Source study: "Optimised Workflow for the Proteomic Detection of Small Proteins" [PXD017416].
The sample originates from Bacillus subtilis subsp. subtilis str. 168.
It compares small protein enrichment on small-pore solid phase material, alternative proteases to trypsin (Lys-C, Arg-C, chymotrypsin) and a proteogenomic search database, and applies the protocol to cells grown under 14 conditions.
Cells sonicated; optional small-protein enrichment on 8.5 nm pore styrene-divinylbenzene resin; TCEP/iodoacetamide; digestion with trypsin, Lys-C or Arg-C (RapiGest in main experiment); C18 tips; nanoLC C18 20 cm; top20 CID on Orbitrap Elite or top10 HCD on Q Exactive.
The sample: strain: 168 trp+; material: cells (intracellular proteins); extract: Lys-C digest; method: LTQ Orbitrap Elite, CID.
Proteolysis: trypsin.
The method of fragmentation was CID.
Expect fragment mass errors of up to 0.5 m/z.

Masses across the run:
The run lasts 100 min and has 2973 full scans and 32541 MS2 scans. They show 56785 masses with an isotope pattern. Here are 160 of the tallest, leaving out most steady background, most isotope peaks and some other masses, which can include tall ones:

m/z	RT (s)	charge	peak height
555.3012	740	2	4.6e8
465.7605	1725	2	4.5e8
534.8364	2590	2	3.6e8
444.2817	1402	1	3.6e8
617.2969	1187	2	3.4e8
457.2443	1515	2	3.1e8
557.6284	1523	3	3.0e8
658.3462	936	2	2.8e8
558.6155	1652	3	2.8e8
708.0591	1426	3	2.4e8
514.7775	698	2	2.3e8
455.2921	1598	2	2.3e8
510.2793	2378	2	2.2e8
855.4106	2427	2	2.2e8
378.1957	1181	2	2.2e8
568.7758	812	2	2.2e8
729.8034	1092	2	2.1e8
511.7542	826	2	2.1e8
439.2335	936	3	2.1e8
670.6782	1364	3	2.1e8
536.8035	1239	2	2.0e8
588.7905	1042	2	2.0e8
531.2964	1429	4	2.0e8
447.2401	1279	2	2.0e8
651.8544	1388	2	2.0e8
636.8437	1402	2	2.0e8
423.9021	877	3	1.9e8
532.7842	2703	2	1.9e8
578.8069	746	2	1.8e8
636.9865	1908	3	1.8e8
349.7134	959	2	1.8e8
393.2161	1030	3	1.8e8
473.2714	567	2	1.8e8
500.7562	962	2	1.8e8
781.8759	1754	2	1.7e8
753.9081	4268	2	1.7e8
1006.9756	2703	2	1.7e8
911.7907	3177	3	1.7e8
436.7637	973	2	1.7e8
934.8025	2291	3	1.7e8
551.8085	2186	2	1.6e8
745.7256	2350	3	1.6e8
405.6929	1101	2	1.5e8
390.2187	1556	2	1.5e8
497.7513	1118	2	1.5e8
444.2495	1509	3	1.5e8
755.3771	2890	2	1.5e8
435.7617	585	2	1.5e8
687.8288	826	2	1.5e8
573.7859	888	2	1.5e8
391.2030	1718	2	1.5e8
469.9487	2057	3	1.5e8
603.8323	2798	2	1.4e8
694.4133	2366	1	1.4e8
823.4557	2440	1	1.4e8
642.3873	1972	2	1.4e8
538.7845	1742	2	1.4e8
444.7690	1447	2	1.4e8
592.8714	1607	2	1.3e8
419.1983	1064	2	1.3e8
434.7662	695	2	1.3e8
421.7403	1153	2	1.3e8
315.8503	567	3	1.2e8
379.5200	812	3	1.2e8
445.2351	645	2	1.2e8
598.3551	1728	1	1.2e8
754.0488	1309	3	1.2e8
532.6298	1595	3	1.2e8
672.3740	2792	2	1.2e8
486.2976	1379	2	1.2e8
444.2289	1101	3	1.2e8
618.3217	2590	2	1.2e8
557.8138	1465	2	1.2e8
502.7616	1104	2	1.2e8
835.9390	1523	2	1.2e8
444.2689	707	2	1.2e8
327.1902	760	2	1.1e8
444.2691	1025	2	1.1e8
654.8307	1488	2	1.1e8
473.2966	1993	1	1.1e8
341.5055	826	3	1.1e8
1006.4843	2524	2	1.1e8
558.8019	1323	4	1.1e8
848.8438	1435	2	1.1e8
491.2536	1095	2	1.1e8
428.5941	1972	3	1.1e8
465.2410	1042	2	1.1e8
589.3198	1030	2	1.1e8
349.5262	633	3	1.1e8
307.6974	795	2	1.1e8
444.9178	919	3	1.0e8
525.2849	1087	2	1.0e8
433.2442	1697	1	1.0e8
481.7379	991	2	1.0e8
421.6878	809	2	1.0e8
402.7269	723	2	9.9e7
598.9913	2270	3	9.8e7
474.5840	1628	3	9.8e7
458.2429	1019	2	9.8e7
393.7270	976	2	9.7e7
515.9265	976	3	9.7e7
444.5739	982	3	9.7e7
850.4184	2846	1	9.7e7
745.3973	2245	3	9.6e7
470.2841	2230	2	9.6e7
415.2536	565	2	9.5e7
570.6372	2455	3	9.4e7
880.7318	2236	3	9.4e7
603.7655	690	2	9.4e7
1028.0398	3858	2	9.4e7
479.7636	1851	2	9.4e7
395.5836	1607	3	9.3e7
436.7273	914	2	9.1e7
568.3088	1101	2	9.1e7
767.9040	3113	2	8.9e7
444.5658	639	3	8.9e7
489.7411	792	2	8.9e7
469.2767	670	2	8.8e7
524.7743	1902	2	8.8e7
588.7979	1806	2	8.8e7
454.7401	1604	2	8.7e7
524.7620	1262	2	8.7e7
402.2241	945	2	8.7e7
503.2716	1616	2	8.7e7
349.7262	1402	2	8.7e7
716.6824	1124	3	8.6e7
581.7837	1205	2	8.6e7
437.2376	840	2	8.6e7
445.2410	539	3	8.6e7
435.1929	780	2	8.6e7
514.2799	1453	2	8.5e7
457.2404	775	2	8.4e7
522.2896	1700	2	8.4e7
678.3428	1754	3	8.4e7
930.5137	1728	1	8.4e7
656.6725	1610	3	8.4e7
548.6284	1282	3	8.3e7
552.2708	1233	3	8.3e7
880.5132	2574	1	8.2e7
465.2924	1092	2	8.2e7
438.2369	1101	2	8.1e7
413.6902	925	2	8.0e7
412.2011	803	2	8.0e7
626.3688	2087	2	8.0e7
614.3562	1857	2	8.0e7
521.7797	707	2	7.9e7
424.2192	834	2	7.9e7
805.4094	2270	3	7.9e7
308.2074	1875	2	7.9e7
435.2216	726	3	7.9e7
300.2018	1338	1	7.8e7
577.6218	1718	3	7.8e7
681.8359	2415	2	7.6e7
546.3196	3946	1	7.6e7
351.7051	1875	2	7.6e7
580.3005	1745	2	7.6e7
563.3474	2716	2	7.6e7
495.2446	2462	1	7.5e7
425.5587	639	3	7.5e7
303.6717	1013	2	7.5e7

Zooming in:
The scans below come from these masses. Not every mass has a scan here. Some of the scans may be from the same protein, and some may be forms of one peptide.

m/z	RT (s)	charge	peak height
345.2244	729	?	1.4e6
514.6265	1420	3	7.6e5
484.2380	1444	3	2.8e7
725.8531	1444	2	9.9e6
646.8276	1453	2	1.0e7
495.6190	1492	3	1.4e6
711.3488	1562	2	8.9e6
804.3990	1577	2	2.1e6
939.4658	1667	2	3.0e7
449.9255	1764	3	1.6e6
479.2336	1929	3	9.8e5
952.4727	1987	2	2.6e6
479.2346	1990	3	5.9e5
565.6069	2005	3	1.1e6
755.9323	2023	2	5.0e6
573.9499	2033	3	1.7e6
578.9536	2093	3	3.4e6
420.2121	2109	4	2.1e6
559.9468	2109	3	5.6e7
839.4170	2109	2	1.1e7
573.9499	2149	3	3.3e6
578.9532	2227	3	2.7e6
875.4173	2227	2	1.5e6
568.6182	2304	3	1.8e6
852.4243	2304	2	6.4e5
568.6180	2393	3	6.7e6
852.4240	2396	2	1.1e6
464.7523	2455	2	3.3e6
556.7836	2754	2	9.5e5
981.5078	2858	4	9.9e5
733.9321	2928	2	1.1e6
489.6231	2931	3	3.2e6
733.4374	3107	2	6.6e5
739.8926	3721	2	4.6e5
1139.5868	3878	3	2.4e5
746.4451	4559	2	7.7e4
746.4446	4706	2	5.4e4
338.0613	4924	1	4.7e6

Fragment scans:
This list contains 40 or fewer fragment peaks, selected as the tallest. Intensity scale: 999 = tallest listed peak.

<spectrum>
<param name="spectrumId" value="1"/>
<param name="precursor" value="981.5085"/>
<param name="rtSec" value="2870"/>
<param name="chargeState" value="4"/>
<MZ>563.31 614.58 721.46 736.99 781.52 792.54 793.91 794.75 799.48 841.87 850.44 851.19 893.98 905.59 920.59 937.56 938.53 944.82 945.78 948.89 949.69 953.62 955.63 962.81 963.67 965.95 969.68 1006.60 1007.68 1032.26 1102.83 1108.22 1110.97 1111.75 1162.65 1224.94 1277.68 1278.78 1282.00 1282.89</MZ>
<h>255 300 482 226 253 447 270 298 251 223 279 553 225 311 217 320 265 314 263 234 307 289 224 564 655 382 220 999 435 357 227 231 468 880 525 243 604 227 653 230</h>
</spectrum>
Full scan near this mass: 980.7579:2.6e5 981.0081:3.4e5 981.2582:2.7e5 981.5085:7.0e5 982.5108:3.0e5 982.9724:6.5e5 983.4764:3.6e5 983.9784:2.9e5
Peak annotations: -
Possible peptides: unassigned

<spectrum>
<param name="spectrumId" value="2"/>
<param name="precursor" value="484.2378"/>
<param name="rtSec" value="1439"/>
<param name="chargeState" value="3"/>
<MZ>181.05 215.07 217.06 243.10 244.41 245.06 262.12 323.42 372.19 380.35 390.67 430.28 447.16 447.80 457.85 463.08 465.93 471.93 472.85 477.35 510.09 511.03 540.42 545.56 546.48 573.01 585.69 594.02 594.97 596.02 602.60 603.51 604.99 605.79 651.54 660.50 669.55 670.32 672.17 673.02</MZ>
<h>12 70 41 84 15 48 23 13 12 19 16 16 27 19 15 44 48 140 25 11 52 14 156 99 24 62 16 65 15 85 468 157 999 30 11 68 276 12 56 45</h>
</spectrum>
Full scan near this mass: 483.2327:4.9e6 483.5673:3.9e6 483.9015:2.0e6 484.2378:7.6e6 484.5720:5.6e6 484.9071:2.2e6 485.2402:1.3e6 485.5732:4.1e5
Peak annotations: 447.16 y7(2+), 540.42 y8(2+) +W, 604.99 y9(2+) +E, 669.55 y10(2+) +E, 243.10 b2 +LE, 596.02 y9-H2O(2+), 215.07 a2
Possible peptides:
#1 LEEWIEM[+15.9949]SNRK, high, 99%
Protein: General stress protein 13 (yugI, P80870)

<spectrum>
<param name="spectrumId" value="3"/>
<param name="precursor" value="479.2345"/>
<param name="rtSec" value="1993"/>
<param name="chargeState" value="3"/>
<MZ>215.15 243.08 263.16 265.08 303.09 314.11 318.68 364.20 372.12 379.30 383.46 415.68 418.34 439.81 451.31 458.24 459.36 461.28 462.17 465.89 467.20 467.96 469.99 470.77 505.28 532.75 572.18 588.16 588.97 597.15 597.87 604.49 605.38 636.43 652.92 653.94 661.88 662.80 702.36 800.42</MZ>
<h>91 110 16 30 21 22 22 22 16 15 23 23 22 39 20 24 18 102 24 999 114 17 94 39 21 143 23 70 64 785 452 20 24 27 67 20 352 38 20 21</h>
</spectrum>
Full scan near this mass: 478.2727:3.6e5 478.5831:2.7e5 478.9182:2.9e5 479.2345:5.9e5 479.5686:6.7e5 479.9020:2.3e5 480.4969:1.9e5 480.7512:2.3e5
Relative to scan 2, the neutral mass is about 15.01 Da lighter. The peaks in common include that scan's b2. Moved by the same mass, divided by the ion's charge: that scan's y7(2+) to 439.81, y8(2+) to 532.75, y9(2+) to 597.15, y10(2+) to 661.88.
Peak annotations: 418.34 y3 +N[+0.9840]RK, 505.28 y4 +S, 636.43 y5 +M, 318.68 y5(2+), 383.46 y6(2+) +E, 439.81 y7(2+) +I, 532.75 y8(2+) +W, 597.15 y9(2+) +E, 661.88 y10(2+) +E, 243.08 b2 +LE, 800.42 b6, 465.89 b7(2+) +M, 215.15 a2
Possible peptides:
#1 LEEWIEMSN[+0.9840]RK, high, 98%
Protein: General stress protein 13 (yugI, P80870)

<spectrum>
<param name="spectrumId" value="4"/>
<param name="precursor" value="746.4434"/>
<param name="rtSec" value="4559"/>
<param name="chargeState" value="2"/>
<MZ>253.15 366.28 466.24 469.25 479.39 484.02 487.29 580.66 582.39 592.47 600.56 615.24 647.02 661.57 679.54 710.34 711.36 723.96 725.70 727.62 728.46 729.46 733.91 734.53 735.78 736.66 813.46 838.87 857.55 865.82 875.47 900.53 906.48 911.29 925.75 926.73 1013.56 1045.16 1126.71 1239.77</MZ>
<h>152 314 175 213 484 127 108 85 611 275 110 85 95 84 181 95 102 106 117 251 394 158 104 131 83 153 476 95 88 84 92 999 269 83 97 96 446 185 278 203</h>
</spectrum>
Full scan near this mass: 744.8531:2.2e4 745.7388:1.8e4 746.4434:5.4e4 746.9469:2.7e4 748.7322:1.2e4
Peak annotations: 813.46 y7, 900.53 y8 +S, 1013.56 y9 +L, 1126.71 y10 +I, 1239.77 y11 +I, 253.15 b2 +[+26.0157]-LL, 366.28 b3 +I, 479.39 b4 +I, 592.47 b5 +L, 679.54 b6 +S, 661.57 b6-H2O, 857.55 b8-H2O
Possible peptides:
#1 [+26.0157]-LLIILSPVGSYYK, fairly high, 85%
#2 another sequence or form, very low, 15%
Protein: Branched-chain-amino-acid aminotransferase 2 (ilvK, P39576)

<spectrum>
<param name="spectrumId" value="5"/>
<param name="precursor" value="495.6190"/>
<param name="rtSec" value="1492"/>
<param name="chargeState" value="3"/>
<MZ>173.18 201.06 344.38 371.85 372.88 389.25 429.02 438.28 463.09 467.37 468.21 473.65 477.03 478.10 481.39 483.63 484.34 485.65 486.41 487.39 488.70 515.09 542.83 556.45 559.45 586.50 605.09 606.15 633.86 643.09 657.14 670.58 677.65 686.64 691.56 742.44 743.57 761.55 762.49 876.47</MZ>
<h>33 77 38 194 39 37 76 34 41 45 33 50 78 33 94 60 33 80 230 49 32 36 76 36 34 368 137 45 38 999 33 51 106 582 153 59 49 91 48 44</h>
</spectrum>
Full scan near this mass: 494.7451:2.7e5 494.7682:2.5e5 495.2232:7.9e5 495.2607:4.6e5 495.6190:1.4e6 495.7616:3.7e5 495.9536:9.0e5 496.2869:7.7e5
Peak annotations: 515.09 y5, 542.83 y10(2+), 586.50 y11(2+) +S, 686.64 y13(2+) +SL, 201.06 b2 +IS, 485.65 b9(2+), 605.09 b12(2+) +AAP, 173.18 a2, 643.09 y12(2+) or y6, 677.65 y13-H2O(2+) or y13-NH3(2+)
Possible peptides:
#1 ISLSIRATQAAPEK, high, 99%
Protein: General stress protein 13 (yugI, P80870)

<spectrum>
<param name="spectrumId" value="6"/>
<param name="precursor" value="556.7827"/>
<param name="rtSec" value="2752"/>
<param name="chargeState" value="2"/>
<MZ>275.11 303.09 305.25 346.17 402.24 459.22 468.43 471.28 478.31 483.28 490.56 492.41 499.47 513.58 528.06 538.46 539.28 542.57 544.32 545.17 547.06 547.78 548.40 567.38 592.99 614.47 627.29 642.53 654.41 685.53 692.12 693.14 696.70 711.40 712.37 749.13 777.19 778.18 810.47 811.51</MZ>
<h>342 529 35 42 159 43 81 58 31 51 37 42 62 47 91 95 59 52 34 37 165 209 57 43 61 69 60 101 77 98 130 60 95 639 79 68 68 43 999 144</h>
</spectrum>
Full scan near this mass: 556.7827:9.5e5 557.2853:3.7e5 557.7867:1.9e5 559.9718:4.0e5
Peak annotations: 305.25 y3 +TGK, 468.43 y4 +Y, 567.38 y5 +V, 654.41 y6 +S, 711.40 y7 +G, 810.47 y8 +V, 303.09 b2 +[+26.0157]-FE, 402.24 b3 +V, 459.22 b4 +G, 627.29 b6-H2O, 275.11 a2, 547.78 p-H2O(2+), 712.37 y7 13C, 811.51 y8 13C
Possible peptides:
#1 [+26.0157]-FEVGSVYTGK, medium, 80%
#2 another sequence or form, very low, 20%
Protein: General stress protein 13 (yugI, P80870), if the peptide is right

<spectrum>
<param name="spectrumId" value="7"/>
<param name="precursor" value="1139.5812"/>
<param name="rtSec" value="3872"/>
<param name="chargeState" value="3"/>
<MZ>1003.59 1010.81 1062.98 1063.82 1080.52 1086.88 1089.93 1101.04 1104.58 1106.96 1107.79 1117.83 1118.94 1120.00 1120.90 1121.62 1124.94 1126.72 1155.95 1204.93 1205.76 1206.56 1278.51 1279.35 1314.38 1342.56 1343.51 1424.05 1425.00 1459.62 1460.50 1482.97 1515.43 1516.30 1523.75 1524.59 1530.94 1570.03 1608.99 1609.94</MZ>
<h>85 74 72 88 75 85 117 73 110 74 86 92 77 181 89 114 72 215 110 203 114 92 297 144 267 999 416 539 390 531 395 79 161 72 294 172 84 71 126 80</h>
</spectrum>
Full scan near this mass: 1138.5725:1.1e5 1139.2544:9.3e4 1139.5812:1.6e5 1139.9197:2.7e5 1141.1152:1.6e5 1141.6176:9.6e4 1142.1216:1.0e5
Peak annotations: 1003.59 y9, 1063.82 y19(2+), 1120.00 y20(2+) +L, 1155.95 y21(2+) +A, 1204.93 y22(2+) +V, 1278.51 y23(2+) +F, 1314.38 y24(2+) +A, 1342.56 y25(2+) +G, 1424.05 y26(2+) +Y, 1459.62 y27(2+) +A, 1523.75 y28(2+) +Q, 1608.99 y30(2+) +GL
Possible peptides:
#1 VTGLQAYGAFVALDEETQ[+0.9840]GLVHISEVTHGFVK, medium, 65%
#2 another sequence or form, very low, 35%
Protein: General stress protein 13 (yugI, P80870), if the peptide is right

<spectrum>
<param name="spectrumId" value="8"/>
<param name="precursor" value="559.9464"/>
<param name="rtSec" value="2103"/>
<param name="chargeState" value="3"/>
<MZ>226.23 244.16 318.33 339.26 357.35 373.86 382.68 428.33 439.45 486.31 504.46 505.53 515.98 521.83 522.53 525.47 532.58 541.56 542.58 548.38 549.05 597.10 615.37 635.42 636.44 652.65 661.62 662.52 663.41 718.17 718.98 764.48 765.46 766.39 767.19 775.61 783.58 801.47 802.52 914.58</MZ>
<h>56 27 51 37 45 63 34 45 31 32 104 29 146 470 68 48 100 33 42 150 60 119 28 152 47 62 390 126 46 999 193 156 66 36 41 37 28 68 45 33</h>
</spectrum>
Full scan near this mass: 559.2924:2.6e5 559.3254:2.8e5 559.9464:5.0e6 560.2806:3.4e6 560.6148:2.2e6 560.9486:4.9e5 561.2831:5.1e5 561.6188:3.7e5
Relative to scan 3, this peptide measures about 242.14 Da heavier. Shared peaks include scan 3's y5(2+), y7(2+), y8(2+), y9(2+) and y10(2+).
Peak annotations: 504.46 y4, 635.42 y5 +M, 318.33 y5(2+), 764.48 y6 +E, 439.45 y7(2+) +I, 532.58 y8(2+) +W, 597.10 y9(2+) +E, 661.62 y10(2+) +E, 718.17 y11(2+) +L, 521.83 y12(3+) +K, 244.16 b2 +DK, 357.35 b3 +L, 486.31 b4 +E, 615.37 b5 +E, 801.47 b6 +W, 914.58 b7 +I, 522.53 b8(2+) +E, 226.23 b2-H2O, 339.26 b3-H2O, 515.98 y12-H2O(3+) or y12-NH3(3+), 505.53 y4 13C, 636.44 y5 13C, 765.46 y6 13C, 802.52 b6 13C
Possible peptides:
#1 DKLEEWIEMSNRK, high, 99%
Protein: General stress protein 13 (yugI, P80870)

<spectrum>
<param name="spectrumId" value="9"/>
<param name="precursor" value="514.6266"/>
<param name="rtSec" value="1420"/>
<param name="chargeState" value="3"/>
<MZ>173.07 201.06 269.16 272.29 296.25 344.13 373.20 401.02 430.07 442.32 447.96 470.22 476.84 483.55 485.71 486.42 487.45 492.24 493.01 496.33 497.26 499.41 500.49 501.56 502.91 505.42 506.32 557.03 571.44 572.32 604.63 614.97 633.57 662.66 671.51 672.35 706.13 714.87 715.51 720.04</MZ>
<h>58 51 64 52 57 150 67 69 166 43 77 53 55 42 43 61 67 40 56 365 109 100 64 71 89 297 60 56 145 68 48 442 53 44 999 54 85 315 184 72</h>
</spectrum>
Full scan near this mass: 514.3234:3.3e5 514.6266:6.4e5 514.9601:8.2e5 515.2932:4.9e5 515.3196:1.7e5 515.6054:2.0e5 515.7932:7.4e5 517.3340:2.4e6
Compared with scan 5, this peptide measures about 57.02 Da heavier. Recurring here: scan 5's b2 and b9(2+). Shifted by that mass, divided by the ion's charge: scan 5's y10(2+) to 571.44, y11(2+) to 614.97, y13(2+) to 714.87.
Peak annotations: 430.07 y3 +PE[+57.0215]K, 571.44 y10(2+), 614.97 y11(2+) +S, 671.51 y12(2+) +L, 714.87 y13(2+) +S, 201.06 b2 +IS, 485.71 b9(2+), 496.33 b5-H2O, 173.07 a2, 706.13 y13-H2O(2+) or y13-NH3(2+), 497.26 b5-H2O 13C
Possible peptides:
#1 ISLSIRATQAAPE[+57.0215]K, medium, 70%
#2 another sequence or form, very low, 30%
Protein: General stress protein 13 (yugI, P80870), if the peptide is right

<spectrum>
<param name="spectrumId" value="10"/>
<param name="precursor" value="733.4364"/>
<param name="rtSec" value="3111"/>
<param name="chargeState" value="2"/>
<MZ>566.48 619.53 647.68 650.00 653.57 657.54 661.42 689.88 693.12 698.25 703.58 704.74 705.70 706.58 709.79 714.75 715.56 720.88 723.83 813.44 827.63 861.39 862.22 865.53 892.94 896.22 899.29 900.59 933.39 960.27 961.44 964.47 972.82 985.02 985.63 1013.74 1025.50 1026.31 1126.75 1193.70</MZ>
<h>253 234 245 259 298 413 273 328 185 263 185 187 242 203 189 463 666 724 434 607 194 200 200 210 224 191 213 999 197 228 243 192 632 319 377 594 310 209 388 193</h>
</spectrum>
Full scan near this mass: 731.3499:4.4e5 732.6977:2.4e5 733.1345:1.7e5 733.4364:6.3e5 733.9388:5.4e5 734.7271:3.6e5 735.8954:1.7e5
Relative to scan 4, the neutral mass is about 26.01 Da lighter. Recurring here: scan 4's y7, y8, y9 and y10. Shifted by that mass: that scan's b5 to 566.48, b6 to 653.57.
Peak annotations: 813.44 y7, 900.59 y8 +S, 1013.74 y9 +L, 1126.75 y10 +I, 566.48 b5, 653.57 b6 +S
Possible peptides:
#1 LLIILSPVGSYYK, fairly high, 90%
Protein: Branched-chain-amino-acid aminotransferase 2 (ilvK, P39576)

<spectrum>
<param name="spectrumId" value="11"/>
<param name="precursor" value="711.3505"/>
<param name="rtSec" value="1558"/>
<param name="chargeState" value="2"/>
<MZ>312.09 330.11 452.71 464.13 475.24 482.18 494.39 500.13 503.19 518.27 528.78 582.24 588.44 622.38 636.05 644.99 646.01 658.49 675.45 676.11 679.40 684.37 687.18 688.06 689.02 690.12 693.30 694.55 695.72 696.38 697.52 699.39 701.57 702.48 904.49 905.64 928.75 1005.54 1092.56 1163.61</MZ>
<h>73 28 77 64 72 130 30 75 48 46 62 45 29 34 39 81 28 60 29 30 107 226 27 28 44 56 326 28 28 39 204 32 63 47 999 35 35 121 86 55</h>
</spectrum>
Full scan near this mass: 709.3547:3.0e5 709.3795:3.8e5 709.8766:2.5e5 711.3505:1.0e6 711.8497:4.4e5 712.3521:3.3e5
Peak annotations: 475.24 y4, 622.38 y5 +F, 679.40 y6 +G, 904.49 y8 +PQ, 452.71 y8(2+), 1005.54 y9 +T, 1092.56 y10 +S, 1163.61 y11 +A, 330.11 b3 +EEA, 518.27 b5 +ST, 312.09 b3-H2O, 500.13 b5-H2O, 905.64 y8 13C
Possible peptides:
#1 EEASTPQGFNTLK, high, 99%
Protein: General stress protein 13 (yugI, P80870)

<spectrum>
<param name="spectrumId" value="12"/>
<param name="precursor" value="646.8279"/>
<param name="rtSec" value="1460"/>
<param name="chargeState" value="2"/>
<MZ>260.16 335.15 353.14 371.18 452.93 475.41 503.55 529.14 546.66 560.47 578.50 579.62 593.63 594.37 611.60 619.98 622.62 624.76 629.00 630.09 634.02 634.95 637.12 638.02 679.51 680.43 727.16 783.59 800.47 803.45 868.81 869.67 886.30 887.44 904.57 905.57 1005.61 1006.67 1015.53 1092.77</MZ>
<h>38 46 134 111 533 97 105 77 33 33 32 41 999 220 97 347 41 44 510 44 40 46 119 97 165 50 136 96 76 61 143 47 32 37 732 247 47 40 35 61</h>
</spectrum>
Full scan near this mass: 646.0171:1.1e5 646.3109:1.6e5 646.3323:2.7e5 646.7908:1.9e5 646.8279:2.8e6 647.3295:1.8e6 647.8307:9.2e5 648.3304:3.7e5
Compared with scan 11, the neutral mass is about 129.05 Da lighter. Recurring here: that scan's y4, y5, y6, y8, y8(2+) and y10.
Peak annotations: 475.41 y4, 622.62 y5 +F, 679.51 y6 +G, 904.57 y8 +PQ, 452.93 y8(2+), 503.55 y9(2+) +T, 1092.77 y10 +S, 371.18 b4-H2O, 800.47 b8-H2O, 1015.53 b10-H2O, 680.43 y6 13C, 905.57 y8 13C
Possible peptides:
#1 EASTPQGFNTLK, high, 99%
Protein: General stress protein 13 (yugI, P80870)

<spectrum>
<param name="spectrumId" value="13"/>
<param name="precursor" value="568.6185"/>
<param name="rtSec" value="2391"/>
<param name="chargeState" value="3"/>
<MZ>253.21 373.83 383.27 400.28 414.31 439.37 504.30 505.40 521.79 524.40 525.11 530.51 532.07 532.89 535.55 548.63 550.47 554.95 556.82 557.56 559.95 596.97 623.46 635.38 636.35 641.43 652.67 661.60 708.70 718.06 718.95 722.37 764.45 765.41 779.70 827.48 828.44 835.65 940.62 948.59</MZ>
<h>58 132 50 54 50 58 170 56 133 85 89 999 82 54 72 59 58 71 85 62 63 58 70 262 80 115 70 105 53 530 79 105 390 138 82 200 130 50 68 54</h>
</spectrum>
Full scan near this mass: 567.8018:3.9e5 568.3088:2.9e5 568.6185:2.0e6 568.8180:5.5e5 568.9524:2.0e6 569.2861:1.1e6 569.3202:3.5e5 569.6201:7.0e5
Against scan 8, this peptide measures about 26.02 Da heavier. The peaks in common include that scan's y4, y5, y6, y7(2+), y9(2+), y10(2+), y11(2+) and y12(3+). Shifted by that mass, divided by the ion's charge: scan 8's b3 to 383.27, b5 to 641.43, b6 to 827.48, b7 to 940.62, b8(2+) to 535.55.
Peak annotations: 504.30 y4, 635.38 y5 +M, 764.45 y6 +E, 439.37 y7(2+) +I, 596.97 y9(2+) +EW, 661.60 y10(2+) +E, 718.06 y11(2+) +L, 521.79 y12(3+) +K, 383.27 b3 +[+26.0157]-DKL, 641.43 b5 +EE, 827.48 b6 +W, 414.31 b6(2+), 940.62 b7 +I, 535.55 b8(2+) +E, 779.70 b12(2+), 400.28 y3-NH3, 373.83 y6-H2O(2+), 623.46 b5-H2O, 505.40 y4 13C, 636.35 y5 13C, 765.41 y6 13C, 828.44 b6 13C
Possible peptides:
#1 [+26.0157]-DKLEEWIEMSNRK, fairly high, 85%
#2 another sequence or form, very low, 15%
Protein: General stress protein 13 (yugI, P80870)

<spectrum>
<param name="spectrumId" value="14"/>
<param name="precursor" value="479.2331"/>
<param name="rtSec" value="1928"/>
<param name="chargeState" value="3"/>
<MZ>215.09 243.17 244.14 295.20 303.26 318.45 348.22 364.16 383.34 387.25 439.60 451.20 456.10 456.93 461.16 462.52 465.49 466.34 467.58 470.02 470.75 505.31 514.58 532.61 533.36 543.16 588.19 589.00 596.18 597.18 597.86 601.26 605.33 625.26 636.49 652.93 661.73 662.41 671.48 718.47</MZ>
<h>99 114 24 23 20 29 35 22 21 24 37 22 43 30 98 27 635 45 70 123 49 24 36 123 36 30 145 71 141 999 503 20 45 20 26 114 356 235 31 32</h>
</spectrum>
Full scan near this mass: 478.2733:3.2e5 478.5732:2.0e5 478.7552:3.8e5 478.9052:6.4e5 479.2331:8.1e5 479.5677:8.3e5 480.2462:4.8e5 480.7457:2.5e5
Same precursor as scan 3. The peaks in common include that scan's b2, y4, y6(2+), y8(2+), y9(2+) and y10(2+).
Peak annotations: 303.26 y2 +RK, 505.31 y4 +SN[+0.9840], 383.34 y6(2+) +EM, 532.61 y8(2+) +WI, 597.18 y9(2+) +E, 661.73 y10(2+) +E, 243.17 b2 +LE, 671.48 b5 +EWI, 588.19 y9-H2O(2+), 652.93 y10-H2O(2+), 215.09 a2
Possible peptides:
#1 LEEWIEMSN[+0.9840]RK, fairly high, 95%
Protein: General stress protein 13 (yugI, P80870)

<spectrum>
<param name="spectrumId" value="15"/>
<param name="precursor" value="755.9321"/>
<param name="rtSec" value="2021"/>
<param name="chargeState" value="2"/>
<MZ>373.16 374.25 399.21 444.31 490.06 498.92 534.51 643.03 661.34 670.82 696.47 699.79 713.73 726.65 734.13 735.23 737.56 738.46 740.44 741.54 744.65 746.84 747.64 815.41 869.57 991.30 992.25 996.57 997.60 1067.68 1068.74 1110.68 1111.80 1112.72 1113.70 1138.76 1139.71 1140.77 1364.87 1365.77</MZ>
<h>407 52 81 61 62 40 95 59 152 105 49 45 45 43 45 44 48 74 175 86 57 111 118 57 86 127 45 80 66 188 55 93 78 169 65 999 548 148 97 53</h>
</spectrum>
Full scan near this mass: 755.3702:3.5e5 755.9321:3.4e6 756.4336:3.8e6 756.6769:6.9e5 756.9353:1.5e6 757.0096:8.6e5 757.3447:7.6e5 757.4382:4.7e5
Peak annotations: -
Possible peptides: unassigned

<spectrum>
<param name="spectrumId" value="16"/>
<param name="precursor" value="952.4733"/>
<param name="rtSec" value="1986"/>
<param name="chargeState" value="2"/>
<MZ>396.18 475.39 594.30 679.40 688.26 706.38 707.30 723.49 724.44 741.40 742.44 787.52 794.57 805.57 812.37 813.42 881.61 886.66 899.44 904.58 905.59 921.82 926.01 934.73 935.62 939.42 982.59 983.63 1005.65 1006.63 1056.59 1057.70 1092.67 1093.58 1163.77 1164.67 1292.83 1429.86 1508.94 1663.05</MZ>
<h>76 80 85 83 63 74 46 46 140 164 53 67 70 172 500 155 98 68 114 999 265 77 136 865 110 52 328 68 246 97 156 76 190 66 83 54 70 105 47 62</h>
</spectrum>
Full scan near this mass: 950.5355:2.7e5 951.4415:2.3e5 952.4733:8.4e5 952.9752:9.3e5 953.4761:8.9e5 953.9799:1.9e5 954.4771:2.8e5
Peak annotations: 475.39 y4, 679.40 y6 +GF, 904.58 y8 +PQ, 1005.65 y9 +T, 1092.67 y10 +S, 1163.77 y11 +A, 1292.83 y12 +E, 1508.94 y14 +SE, 396.18 b4, 741.40 b7 +SEE, 812.37 b8 +A, 899.44 b9 +S, 1429.86 b14, 886.66 y8-H2O, 594.30 b6-H2O, 723.49 b7-H2O, 724.44 b7-NH3, 794.57 b8-H2O, 881.61 b9-H2O, 982.59 b10-H2O, 742.44 b7 13C, 813.42 b8 13C, 905.59 y8 13C, 1006.63 y9 13C, 1093.58 y10 13C, 1164.67 y11 13C
Possible peptides:
#1 [+26.0157]-AAQVSEEASTPQGFNTLK, very low, 35%
#2 another sequence or form, medium, 65%
Protein: General stress protein 13 (yugI, P80870), if the peptide is right

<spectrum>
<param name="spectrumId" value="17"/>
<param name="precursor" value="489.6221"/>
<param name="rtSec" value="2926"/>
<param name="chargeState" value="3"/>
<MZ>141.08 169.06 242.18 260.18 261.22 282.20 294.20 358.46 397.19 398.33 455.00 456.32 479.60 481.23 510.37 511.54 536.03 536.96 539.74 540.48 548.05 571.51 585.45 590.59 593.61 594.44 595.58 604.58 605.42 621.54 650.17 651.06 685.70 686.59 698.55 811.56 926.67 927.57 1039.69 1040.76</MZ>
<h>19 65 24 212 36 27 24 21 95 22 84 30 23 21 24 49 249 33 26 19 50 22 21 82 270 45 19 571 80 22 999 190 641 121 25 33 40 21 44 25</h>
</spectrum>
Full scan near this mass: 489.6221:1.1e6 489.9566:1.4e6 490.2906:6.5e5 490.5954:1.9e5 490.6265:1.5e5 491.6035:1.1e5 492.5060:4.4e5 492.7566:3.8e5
Peak annotations: 260.18 y2 +IK, 358.46 y6(2+), 479.60 y8(2+) +LE, 536.03 y9(2+) +L, 593.61 y10(2+) +D, 650.17 y11(2+) +I, 685.70 y12(2+) +A, 169.06 b2 +PA, 282.20 b3 +I, 397.19 b4 +D, 510.37 b5 +L, 455.00 b8(2+) +LER, 511.54 b9(2+) +I, 539.74 b10(2+) +G, 604.58 b11(2+) +E, 242.18 y2-H2O, 141.08 a2, 398.33 b4 13C
Possible peptides:
#1 PAIDLLERIGEIK, high, 99%
Protein: Uncharacterized protein YaaR (yaaR, P37539)

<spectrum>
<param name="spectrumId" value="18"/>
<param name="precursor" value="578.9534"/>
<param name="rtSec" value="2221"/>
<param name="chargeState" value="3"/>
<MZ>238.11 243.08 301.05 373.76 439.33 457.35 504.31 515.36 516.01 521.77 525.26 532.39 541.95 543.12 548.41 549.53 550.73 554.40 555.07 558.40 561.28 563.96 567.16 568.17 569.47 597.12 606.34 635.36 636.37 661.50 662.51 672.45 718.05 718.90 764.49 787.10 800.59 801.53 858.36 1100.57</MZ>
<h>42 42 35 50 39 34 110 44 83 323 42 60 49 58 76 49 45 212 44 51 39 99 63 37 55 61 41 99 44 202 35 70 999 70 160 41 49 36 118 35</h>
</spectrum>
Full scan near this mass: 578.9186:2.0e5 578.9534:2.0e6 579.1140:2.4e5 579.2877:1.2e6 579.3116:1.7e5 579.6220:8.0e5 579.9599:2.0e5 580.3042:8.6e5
Relative to scan 8, this peptide measures about 57.02 Da heavier. Shared peaks include that scan's y5, y6, y7(2+), y8(2+), y9(2+), y10(2+), y11(2+) and y12(3+). Shifted by that mass: that scan's b2 to 301.05, b4 to 543.12, b5 to 672.45, b6 to 858.36.
Peak annotations: 504.31 y4, 635.36 y5 +M, 764.49 y6 +E, 439.33 y7(2+) +I, 532.39 y8(2+) +W, 597.12 y9(2+) +E, 661.50 y10(2+) +E, 718.05 y11(2+) +L, 521.77 y12(3+) +K, 301.05 b2 +[+57.0215]-DK, 543.12 b4 +LE, 672.45 b5 +E, 858.36 b6 +W, 1100.57 b8 +IE, 525.26 b4-H2O, 516.01 y12-H2O(3+) or y12-NH3(3+), 636.37 y5 13C
Possible peptides:
#1 [+57.0215]-DKLEEWIEMSNRK, low, 50%
#2 D[+57.0215]KLEEWIEMSNRK, very low, 15%
#3 DK[+57.0215]LEEWIEMSNRK, very low, 5%
#4 another sequence or form, very low, 30%
The peaks do not settle the modification site.
Protein: General stress protein 13 (yugI, P80870), if the peptide is right

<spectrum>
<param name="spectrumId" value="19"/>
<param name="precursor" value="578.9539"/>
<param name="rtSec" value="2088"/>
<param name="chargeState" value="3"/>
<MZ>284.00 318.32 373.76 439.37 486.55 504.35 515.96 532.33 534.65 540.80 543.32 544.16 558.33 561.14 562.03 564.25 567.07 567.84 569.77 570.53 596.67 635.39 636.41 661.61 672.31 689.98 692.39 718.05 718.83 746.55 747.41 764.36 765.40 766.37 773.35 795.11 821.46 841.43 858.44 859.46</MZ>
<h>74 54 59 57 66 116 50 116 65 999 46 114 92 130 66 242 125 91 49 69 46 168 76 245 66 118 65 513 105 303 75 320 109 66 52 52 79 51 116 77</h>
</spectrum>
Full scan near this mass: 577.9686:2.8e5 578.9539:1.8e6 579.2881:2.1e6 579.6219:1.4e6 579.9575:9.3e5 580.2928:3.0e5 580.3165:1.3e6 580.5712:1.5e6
Peak annotations: -
Possible peptides: no confident match

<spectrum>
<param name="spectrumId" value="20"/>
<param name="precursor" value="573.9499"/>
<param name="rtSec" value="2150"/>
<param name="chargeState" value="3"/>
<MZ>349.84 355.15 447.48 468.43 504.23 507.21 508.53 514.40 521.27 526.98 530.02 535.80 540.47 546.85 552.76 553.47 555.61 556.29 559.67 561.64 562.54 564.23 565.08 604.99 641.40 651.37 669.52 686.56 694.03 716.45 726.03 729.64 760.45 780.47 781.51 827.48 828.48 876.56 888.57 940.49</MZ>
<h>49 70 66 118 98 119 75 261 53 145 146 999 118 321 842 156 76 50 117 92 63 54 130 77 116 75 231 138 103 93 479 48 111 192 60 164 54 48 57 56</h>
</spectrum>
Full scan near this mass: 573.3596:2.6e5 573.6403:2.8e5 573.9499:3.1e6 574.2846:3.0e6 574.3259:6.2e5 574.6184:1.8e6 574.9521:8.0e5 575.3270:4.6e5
Compared with scan 13, this peptide measures about 15.99 Da heavier. Recurring here: scan 13's b5, b6, b7 and y4. Moved by the same mass, divided by the ion's charge: that scan's y5 to 651.37, y6 to 780.47, y7(2+) to 447.48, y9(2+) to 604.99, y10(2+) to 669.52.
Peak annotations: 504.23 y4, 651.37 y5 +M[+15.9949], 780.47 y6 +E, 447.48 y7(2+) +I, 540.47 y8(2+) +W, 604.99 y9(2+) +E, 669.52 y10(2+) +E, 726.03 y11(2+) +L, 641.40 b5, 827.48 b6 +W, 940.49 b7 +I, 876.56 y7-NH3, 781.51 y6 13C, 828.48 b6 13C
Possible peptides:
#1 [+26.0157]-DKLEEWIEM[+15.9949]SNRK, fairly high, 85%
#2 another sequence or form, very low, 15%
Protein: General stress protein 13 (yugI, P80870)

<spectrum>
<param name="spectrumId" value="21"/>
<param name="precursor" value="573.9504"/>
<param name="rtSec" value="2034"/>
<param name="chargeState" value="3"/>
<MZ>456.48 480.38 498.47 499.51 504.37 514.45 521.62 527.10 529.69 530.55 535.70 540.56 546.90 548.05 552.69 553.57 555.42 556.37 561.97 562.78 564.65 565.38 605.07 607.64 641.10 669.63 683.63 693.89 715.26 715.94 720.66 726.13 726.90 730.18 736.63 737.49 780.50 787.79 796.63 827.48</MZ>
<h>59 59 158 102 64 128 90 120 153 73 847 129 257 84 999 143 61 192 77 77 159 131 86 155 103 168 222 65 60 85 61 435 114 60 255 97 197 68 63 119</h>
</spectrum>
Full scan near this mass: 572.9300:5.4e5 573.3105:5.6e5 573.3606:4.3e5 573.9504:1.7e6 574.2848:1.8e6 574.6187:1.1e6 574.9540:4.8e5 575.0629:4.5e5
The same precursor as scan 20, but 2 min earlier. Shared peaks include scan 20's b6, y4, y6, y8(2+), y9(2+), y10(2+) and y11(2+).
Peak annotations: 504.37 y4, 780.50 y6 +EM[+15.9949], 540.56 y8(2+) +WI, 605.07 y9(2+) +E, 669.63 y10(2+) +E, 726.13 y11(2+) +L, 827.48 b6, 535.70 b8(2+) +IE
Possible peptides:
#1 [+26.0157]-DKLEEWIEM[+15.9949]SNRK, medium, 80%
#2 another sequence or form, very low, 20%
Protein: General stress protein 13 (yugI, P80870), if the peptide is right

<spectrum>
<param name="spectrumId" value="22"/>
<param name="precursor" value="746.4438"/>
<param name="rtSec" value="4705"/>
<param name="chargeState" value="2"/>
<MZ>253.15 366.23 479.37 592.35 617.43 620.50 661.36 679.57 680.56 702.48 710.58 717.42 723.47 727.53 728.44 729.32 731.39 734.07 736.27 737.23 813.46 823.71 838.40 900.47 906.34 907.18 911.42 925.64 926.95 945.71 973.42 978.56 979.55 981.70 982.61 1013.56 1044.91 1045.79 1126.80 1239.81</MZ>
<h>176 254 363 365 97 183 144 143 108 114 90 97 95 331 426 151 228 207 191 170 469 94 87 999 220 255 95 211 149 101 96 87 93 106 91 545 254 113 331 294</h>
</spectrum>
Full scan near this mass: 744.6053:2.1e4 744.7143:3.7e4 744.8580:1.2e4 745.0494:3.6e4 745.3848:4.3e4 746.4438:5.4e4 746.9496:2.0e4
The same precursor as scan 4, but 2 min later. Recurring here: scan 4's b4, b5, b6, y7, y8, y9, y10 and y11.
Peak annotations: 617.43 y5, 813.46 y7 +PV, 900.47 y8 +S, 1013.56 y9 +L, 1126.80 y10 +I, 1239.81 y11 +I, 620.50 y11(2+), 253.15 b2 +[+26.0157]-LL, 366.23 b3 +I, 479.37 b4 +I, 592.35 b5 +L, 679.57 b6 +S, 661.36 b6-H2O
Possible peptides:
#1 [+26.0157]-LLIILSPVGSYYK, fairly high, 85%
#2 another sequence or form, very low, 15%
Protein: Branched-chain-amino-acid aminotransferase 2 (ilvK, P39576)

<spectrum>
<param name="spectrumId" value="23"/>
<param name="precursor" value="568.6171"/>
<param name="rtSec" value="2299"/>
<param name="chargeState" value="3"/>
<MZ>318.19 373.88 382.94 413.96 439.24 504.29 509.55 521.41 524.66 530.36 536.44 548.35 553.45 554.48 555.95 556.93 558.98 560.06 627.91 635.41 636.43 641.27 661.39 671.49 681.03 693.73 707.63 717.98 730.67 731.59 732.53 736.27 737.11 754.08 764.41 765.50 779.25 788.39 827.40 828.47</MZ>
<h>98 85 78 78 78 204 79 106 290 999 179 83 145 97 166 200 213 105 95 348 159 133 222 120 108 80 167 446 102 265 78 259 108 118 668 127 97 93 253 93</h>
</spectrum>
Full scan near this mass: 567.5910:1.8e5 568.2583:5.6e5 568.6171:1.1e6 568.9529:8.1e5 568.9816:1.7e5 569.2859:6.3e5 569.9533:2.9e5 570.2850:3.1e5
Same precursor as scan 13, but 2 min earlier. The peaks in common include that scan's b5, b6, y4, y5, y6, y7(2+), y10(2+) and y11(2+).
Peak annotations: 504.29 y4, 635.41 y5 +M, 318.19 y5(2+), 764.41 y6 +E, 382.94 y6(2+), 439.24 y7(2+) +I, 661.39 y10(2+) +EEW, 717.98 y11(2+) +L, 641.27 b5, 827.40 b6 +W, 636.43 y5 13C, 765.50 y6 13C, 828.47 b6 13C
Possible peptides:
#1 [+26.0157]-DKLEEWIEMSNRK, fairly high, 85%
#2 another sequence or form, very low, 15%
Protein: General stress protein 13 (yugI, P80870)

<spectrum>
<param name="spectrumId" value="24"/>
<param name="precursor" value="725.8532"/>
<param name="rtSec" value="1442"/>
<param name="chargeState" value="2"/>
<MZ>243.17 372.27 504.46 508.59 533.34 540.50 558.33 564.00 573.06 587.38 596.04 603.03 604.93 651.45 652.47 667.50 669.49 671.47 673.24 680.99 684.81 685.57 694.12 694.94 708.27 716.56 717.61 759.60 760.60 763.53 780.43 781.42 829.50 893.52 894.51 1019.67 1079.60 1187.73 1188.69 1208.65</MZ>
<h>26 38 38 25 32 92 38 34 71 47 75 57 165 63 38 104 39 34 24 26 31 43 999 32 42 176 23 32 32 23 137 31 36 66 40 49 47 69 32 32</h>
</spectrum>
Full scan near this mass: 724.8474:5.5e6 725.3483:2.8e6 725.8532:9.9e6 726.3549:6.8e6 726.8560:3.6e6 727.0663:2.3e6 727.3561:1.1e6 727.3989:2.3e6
The same neutral mass as scan 2, at another charge and at about the same time. The peaks in common include that scan's b2, y8(2+), y9(2+) and y10(2+).
Peak annotations: 504.46 y4, 651.45 y5 +M[+15.9949], 780.43 y6 +E, 893.52 y7 +I, 1079.60 y8 +W, 540.50 y8(2+), 1208.65 y9 +E, 604.93 y9(2+), 669.49 y10(2+) +E, 243.17 b2 +LE, 372.27 b3 +E, 558.33 b4 +W, 671.47 b5 +I, 716.56 p-H2O(2+), 781.42 y6 13C, 894.51 y7 13C
Possible peptides:
#1 LEEWIEM[+15.9949]SNRK, high, 99%
Protein: General stress protein 13 (yugI, P80870)

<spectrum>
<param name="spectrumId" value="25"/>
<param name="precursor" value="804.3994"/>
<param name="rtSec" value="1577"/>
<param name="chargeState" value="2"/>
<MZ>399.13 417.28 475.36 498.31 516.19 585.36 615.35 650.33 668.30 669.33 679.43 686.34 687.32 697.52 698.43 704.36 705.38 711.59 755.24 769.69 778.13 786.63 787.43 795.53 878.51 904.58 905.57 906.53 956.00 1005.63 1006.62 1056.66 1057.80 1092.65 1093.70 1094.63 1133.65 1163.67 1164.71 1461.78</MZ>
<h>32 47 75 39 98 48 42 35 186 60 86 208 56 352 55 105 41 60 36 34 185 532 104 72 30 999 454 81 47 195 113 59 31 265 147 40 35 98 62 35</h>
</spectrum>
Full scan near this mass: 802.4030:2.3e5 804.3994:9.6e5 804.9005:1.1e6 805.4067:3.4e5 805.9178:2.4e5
Against scan 11, this peptide measures about 186.10 Da heavier. Shared peaks include that scan's y4, y6, y8, y9, y10 and y11. Shifted by that mass: that scan's b3 to 516.19 (b5 here), b5 to 704.36 (b7 here).
Peak annotations: 475.36 y4, 679.43 y6 +GF, 904.58 y8 +PQ, 1005.63 y9 +T, 1092.65 y10 +S, 1163.67 y11 +A, 711.59 y13(2+) +EE, 516.19 b5, 704.36 b7 +ST, 1133.65 b11, 1461.78 b14 +NTL, 498.31 b5-H2O, 585.36 b6-H2O, 686.34 b7-H2O, 417.28 a4, 795.53 p-H2O(2+), 687.32 b7-H2O 13C, 705.38 b7 13C, 905.57 y8 13C, 1006.62 y9 13C, 1093.70 y10 13C, 1164.71 y11 13C
Possible peptides:
#1 VSEEASTPQGFNTLK, high, 99%
Protein: General stress protein 13 (yugI, P80870)

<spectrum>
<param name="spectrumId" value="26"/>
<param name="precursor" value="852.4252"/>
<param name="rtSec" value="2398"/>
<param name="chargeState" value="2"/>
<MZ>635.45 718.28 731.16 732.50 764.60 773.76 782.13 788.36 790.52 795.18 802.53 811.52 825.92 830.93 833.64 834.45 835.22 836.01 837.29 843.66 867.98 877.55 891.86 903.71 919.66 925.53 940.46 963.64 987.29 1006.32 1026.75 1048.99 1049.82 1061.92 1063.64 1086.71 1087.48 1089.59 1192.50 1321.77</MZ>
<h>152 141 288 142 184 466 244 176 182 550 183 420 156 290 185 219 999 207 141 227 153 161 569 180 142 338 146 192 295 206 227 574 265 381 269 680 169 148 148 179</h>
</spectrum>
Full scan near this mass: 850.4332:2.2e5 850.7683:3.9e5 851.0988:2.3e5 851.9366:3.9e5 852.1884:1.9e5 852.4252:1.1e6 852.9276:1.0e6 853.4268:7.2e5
Peak annotations: 635.45 y5, 764.60 y6 +E, 877.55 y7 +I, 1063.64 y8 +W, 1192.50 y9 +E, 1321.77 y10 +E, 782.13 y12(2+) +KL, 940.46 b7, 843.66 p-H2O(2+)
Possible peptides:
#1 [+26.0157]-DKLEEWIEMSNRK, low, 45%
#2 another sequence or form, low, 55%
Protein: General stress protein 13 (yugI, P80870), if the peptide is right

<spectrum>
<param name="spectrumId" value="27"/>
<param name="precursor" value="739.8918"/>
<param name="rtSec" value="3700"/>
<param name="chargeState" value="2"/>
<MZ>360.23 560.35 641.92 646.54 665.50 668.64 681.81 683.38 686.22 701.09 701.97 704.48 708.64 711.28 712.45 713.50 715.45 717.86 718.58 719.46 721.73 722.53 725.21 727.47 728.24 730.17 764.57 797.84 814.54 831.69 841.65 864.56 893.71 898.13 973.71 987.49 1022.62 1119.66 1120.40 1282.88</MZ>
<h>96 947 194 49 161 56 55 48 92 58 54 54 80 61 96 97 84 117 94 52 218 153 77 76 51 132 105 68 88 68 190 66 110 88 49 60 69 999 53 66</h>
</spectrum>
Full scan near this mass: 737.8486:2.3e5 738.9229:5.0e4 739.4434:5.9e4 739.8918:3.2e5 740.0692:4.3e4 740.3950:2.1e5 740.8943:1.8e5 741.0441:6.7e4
Peak annotations: 665.50 y5, 764.57 y6 +V, 893.71 y7 +E, 1022.62 y8 +E, 1119.66 y9 +P, 560.35 y9(2+), 1282.88 y10 +Y, 641.92 y10(2+), 360.23 b3 +[+26.0157]-LGY, 715.45 b6 +PEE, 814.54 b7 +V
Possible peptides:
#1 [+26.0157]-LGYPEEVYELLK, medium, 65%
#2 another sequence or form, very low, 35%
Protein: Cryptic catabolic NAD-specific glutamate dehydrogenase GudB (gudB, P50735), if the peptide is right

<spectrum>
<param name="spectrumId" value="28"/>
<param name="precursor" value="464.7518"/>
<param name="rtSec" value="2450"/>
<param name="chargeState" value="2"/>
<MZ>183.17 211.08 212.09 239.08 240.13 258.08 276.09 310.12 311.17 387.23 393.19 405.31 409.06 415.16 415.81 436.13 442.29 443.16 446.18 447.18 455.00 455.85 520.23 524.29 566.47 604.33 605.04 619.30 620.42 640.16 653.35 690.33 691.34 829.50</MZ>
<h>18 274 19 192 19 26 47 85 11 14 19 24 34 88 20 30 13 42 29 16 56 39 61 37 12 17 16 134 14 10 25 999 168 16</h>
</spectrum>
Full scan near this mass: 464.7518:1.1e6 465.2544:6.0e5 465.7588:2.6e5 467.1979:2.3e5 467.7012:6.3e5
Peak annotations: -
Possible peptides: not identified

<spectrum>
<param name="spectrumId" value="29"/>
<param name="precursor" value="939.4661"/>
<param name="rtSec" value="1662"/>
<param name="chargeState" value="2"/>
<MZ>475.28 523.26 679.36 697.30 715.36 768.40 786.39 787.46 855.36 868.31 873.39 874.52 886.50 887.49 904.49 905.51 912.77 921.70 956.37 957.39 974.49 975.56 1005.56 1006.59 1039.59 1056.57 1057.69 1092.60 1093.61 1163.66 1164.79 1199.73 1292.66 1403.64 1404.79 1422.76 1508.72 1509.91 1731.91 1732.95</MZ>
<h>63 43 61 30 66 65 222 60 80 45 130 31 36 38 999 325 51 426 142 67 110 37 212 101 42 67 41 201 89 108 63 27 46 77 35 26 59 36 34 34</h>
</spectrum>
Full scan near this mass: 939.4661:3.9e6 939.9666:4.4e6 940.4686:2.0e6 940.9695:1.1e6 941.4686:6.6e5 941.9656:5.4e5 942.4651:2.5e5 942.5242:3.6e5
Compared with scan 25, this peptide measures about 270.13 Da heavier. Recurring here: scan 25's y4, y6, y8, y9, y10 and y11. Moved by the same mass: that scan's b5 to 786.39 (b8 here), b7 to 974.49 (b10 here), b11 to 1403.64 (b14 here), b14 to 1731.91 (b17 here).
Peak annotations: 475.28 y4, 679.36 y6 +GF, 904.49 y8 +PQ, 1005.56 y9 +T, 1092.60 y10 +S, 1163.66 y11 +A, 1292.66 y12 +E, 1508.72 y14 +SE, 715.36 b7, 786.39 b8 +A, 873.39 b9 +S, 974.49 b10 +T, 1199.73 b12 +PQ, 1403.64 b14 +GF, 1731.91 b17 +NTL, 886.50 y8-H2O, 887.49 y8-NH3, 697.30 b7-H2O, 768.40 b8-H2O, 855.36 b9-H2O, 956.37 b10-H2O, 787.46 b8 13C, 874.52 b9 13C, 905.51 y8 13C, 975.56 b10 13C, 1006.59 y9 13C, 1093.61 y10 13C, 1164.79 y11 13C, 1404.79 b14 13C, 1509.91 y14 13C, 1732.95 b17 13C
Possible peptides:
#1 AAQVSEEASTPQGFNTLK, high, 99%
Protein: General stress protein 13 (yugI, P80870)

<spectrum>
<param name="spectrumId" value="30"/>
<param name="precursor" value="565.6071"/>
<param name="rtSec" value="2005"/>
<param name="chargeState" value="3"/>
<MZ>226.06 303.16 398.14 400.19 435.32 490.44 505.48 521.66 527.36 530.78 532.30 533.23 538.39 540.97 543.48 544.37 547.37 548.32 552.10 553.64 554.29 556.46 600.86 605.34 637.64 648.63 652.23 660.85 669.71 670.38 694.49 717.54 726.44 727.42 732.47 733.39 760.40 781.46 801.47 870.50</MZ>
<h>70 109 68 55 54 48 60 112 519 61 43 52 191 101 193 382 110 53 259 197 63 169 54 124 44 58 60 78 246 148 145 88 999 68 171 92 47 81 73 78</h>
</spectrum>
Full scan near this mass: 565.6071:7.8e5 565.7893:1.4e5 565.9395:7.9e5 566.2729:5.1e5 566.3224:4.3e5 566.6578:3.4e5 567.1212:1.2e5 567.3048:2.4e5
Against scan 8, this peptide measures about 16.98 Da heavier. The peaks in common include that scan's b6. Shifted by that mass, divided by the ion's charge: scan 8's y5 to 652.23, y6 to 781.46, y8(2+) to 540.97, y9(2+) to 605.34, y10(2+) to 669.71.
Peak annotations: 303.16 y2 +RK, 505.48 y4 +SN[+0.9840], 652.23 y5 +M[+15.9949], 781.46 y6 +E, 540.97 y8(2+) +WI, 605.34 y9(2+) +E, 669.71 y10(2+) +E, 726.44 y11(2+) +L, 527.36 y12(3+) +K, 801.47 b6, 717.54 y11-H2O(2+)
Possible peptides:
#1 DKLEEWIEM[+15.9949]SN[+0.9840]RK, high, 98%
Protein: General stress protein 13 (yugI, P80870)

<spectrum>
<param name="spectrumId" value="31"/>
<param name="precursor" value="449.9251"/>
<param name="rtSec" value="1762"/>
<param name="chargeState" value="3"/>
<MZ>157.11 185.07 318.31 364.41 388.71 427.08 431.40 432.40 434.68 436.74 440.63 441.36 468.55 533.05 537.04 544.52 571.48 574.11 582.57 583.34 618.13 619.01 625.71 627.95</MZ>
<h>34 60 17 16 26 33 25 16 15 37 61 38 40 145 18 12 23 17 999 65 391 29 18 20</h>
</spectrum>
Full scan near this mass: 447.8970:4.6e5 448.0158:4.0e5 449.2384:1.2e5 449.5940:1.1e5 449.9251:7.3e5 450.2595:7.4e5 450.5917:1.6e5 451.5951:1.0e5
Peak annotations: 468.55 y8(2+), 533.05 y9(2+) +E, 582.57 y10(2+) +V, 618.13 y11(2+) +A, 185.07 b2 +IA, 157.11 a2
Possible peptides:
#1 IAVESEFVRAVK, fairly high, 90%
Protein: Branched-chain-amino-acid aminotransferase 2 (ilvK, P39576)

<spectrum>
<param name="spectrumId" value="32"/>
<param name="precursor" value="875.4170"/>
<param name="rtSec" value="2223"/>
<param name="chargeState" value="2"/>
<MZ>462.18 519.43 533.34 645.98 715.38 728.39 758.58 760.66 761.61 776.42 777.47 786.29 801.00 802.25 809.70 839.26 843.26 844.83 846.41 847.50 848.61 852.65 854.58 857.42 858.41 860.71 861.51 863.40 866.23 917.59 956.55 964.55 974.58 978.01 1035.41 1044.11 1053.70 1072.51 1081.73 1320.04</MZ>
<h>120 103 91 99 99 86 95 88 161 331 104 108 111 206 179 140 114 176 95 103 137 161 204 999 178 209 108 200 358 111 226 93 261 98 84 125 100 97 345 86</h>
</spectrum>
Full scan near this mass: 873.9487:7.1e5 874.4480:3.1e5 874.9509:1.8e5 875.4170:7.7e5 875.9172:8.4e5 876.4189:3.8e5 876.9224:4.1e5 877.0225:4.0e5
Against scan 29, this peptide measures about 128.10 Da lighter. Recurring here: that scan's b7, b8 and b10. Moved by the same mass: that scan's y8 to 776.42 (y7 here), y10 to 964.55 (y9 here), y11 to 1035.41 (y10 here).
Peak annotations: 776.42 y7, 964.55 y9 +ST, 1035.41 y10 +A, 715.38 b7, 786.29 b8 +A, 974.58 b10 +ST, 533.34 y5-H2O, 956.55 b10-H2O, 866.23 p-H2O(2+), 777.47 y7 13C
Possible peptides:
#1 AAQVSEEASTPQGFNTL, low, 60%
#2 another sequence or form, low, 40%
Protein: General stress protein 13 (yugI, P80870), if the peptide is right

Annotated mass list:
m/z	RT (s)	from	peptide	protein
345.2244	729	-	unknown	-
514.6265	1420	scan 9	ISLSIRATQAAPE[+57.0215]K (uncertain)	yugI, if the peptide is right
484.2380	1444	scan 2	LEEWIEM[+15.9949]SNRK	yugI
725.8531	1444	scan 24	LEEWIEM[+15.9949]SNRK	yugI
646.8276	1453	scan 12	EASTPQGFNTLK	yugI
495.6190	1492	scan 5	ISLSIRATQAAPEK	yugI
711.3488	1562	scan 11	EEASTPQGFNTLK	yugI
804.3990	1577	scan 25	VSEEASTPQGFNTLK	yugI
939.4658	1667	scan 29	AAQVSEEASTPQGFNTLK	yugI
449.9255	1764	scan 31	IAVESEFVRAVK	ilvK
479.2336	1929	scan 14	LEEWIEMSN[+0.9840]RK	yugI
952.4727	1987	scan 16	[+26.0157]-AAQVSEEASTPQGFNTLK (only a guess)	yugI, if the peptide is right
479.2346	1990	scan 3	LEEWIEMSN[+0.9840]RK	yugI
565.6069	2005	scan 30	DKLEEWIEM[+15.9949]SN[+0.9840]RK	yugI
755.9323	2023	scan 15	unknown	-
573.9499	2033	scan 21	[+26.0157]-DKLEEWIEM[+15.9949]SNRK (uncertain)	yugI, if the peptide is right
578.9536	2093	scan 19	unknown	-
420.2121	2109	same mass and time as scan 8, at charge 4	DKLEEWIEMSNRK	yugI
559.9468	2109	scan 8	DKLEEWIEMSNRK	yugI
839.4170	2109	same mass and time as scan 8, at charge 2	DKLEEWIEMSNRK	yugI
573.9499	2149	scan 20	[+26.0157]-DKLEEWIEM[+15.9949]SNRK	yugI
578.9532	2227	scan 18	[+57.0215]-DKLEEWIEMSNRK (uncertain)	yugI, if the peptide is right
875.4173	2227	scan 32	AAQVSEEASTPQGFNTL (uncertain)	yugI, if the peptide is right
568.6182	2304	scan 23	[+26.0157]-DKLEEWIEMSNRK	yugI
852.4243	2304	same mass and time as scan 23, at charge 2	[+26.0157]-DKLEEWIEMSNRK	yugI
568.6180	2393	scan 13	[+26.0157]-DKLEEWIEMSNRK	yugI
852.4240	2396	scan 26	[+26.0157]-DKLEEWIEMSNRK (only a guess)	yugI, if the peptide is right
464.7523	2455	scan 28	unknown	-
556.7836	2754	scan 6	[+26.0157]-FEVGSVYTGK (uncertain)	yugI, if the peptide is right
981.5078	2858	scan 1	unknown	-
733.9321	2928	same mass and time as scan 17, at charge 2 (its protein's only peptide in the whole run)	PAIDLLERIGEIK	yaaR (rests on one peptide)
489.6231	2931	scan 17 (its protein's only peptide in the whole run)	PAIDLLERIGEIK	yaaR (rests on one peptide)
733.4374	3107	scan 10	LLIILSPVGSYYK	ilvK
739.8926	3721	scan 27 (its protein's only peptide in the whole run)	[+26.0157]-LGYPEEVYELLK (uncertain)	gudB, if the peptide is right (rests on one peptide)
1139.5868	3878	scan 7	VTGLQAYGAFVALDEETQ[+0.9840]GLVHISEVTHGFVK (uncertain)	yugI, if the peptide is right
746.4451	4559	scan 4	[+26.0157]-LLIILSPVGSYYK	ilvK
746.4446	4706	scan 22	[+26.0157]-LLIILSPVGSYYK	ilvK
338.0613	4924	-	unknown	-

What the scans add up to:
- Scans 2, 3, 5, 8, 11, 12, 13, 14, 20, 23, 24, 25, 29 and 30: 7 peptides of General stress protein 13 (yugI, P80870). These scans cover residues 72-85 and 95-125 of its 130 residues. Scans 6, 7, 9, 16, 18, 21, 26 and 32 may belong here too.
- Scans 4, 10, 22 and 31: 2 peptides of Branched-chain-amino-acid aminotransferase 2 (ilvK, P39576). These scans cover residues 159-171 and 179-190 of its 363 residues.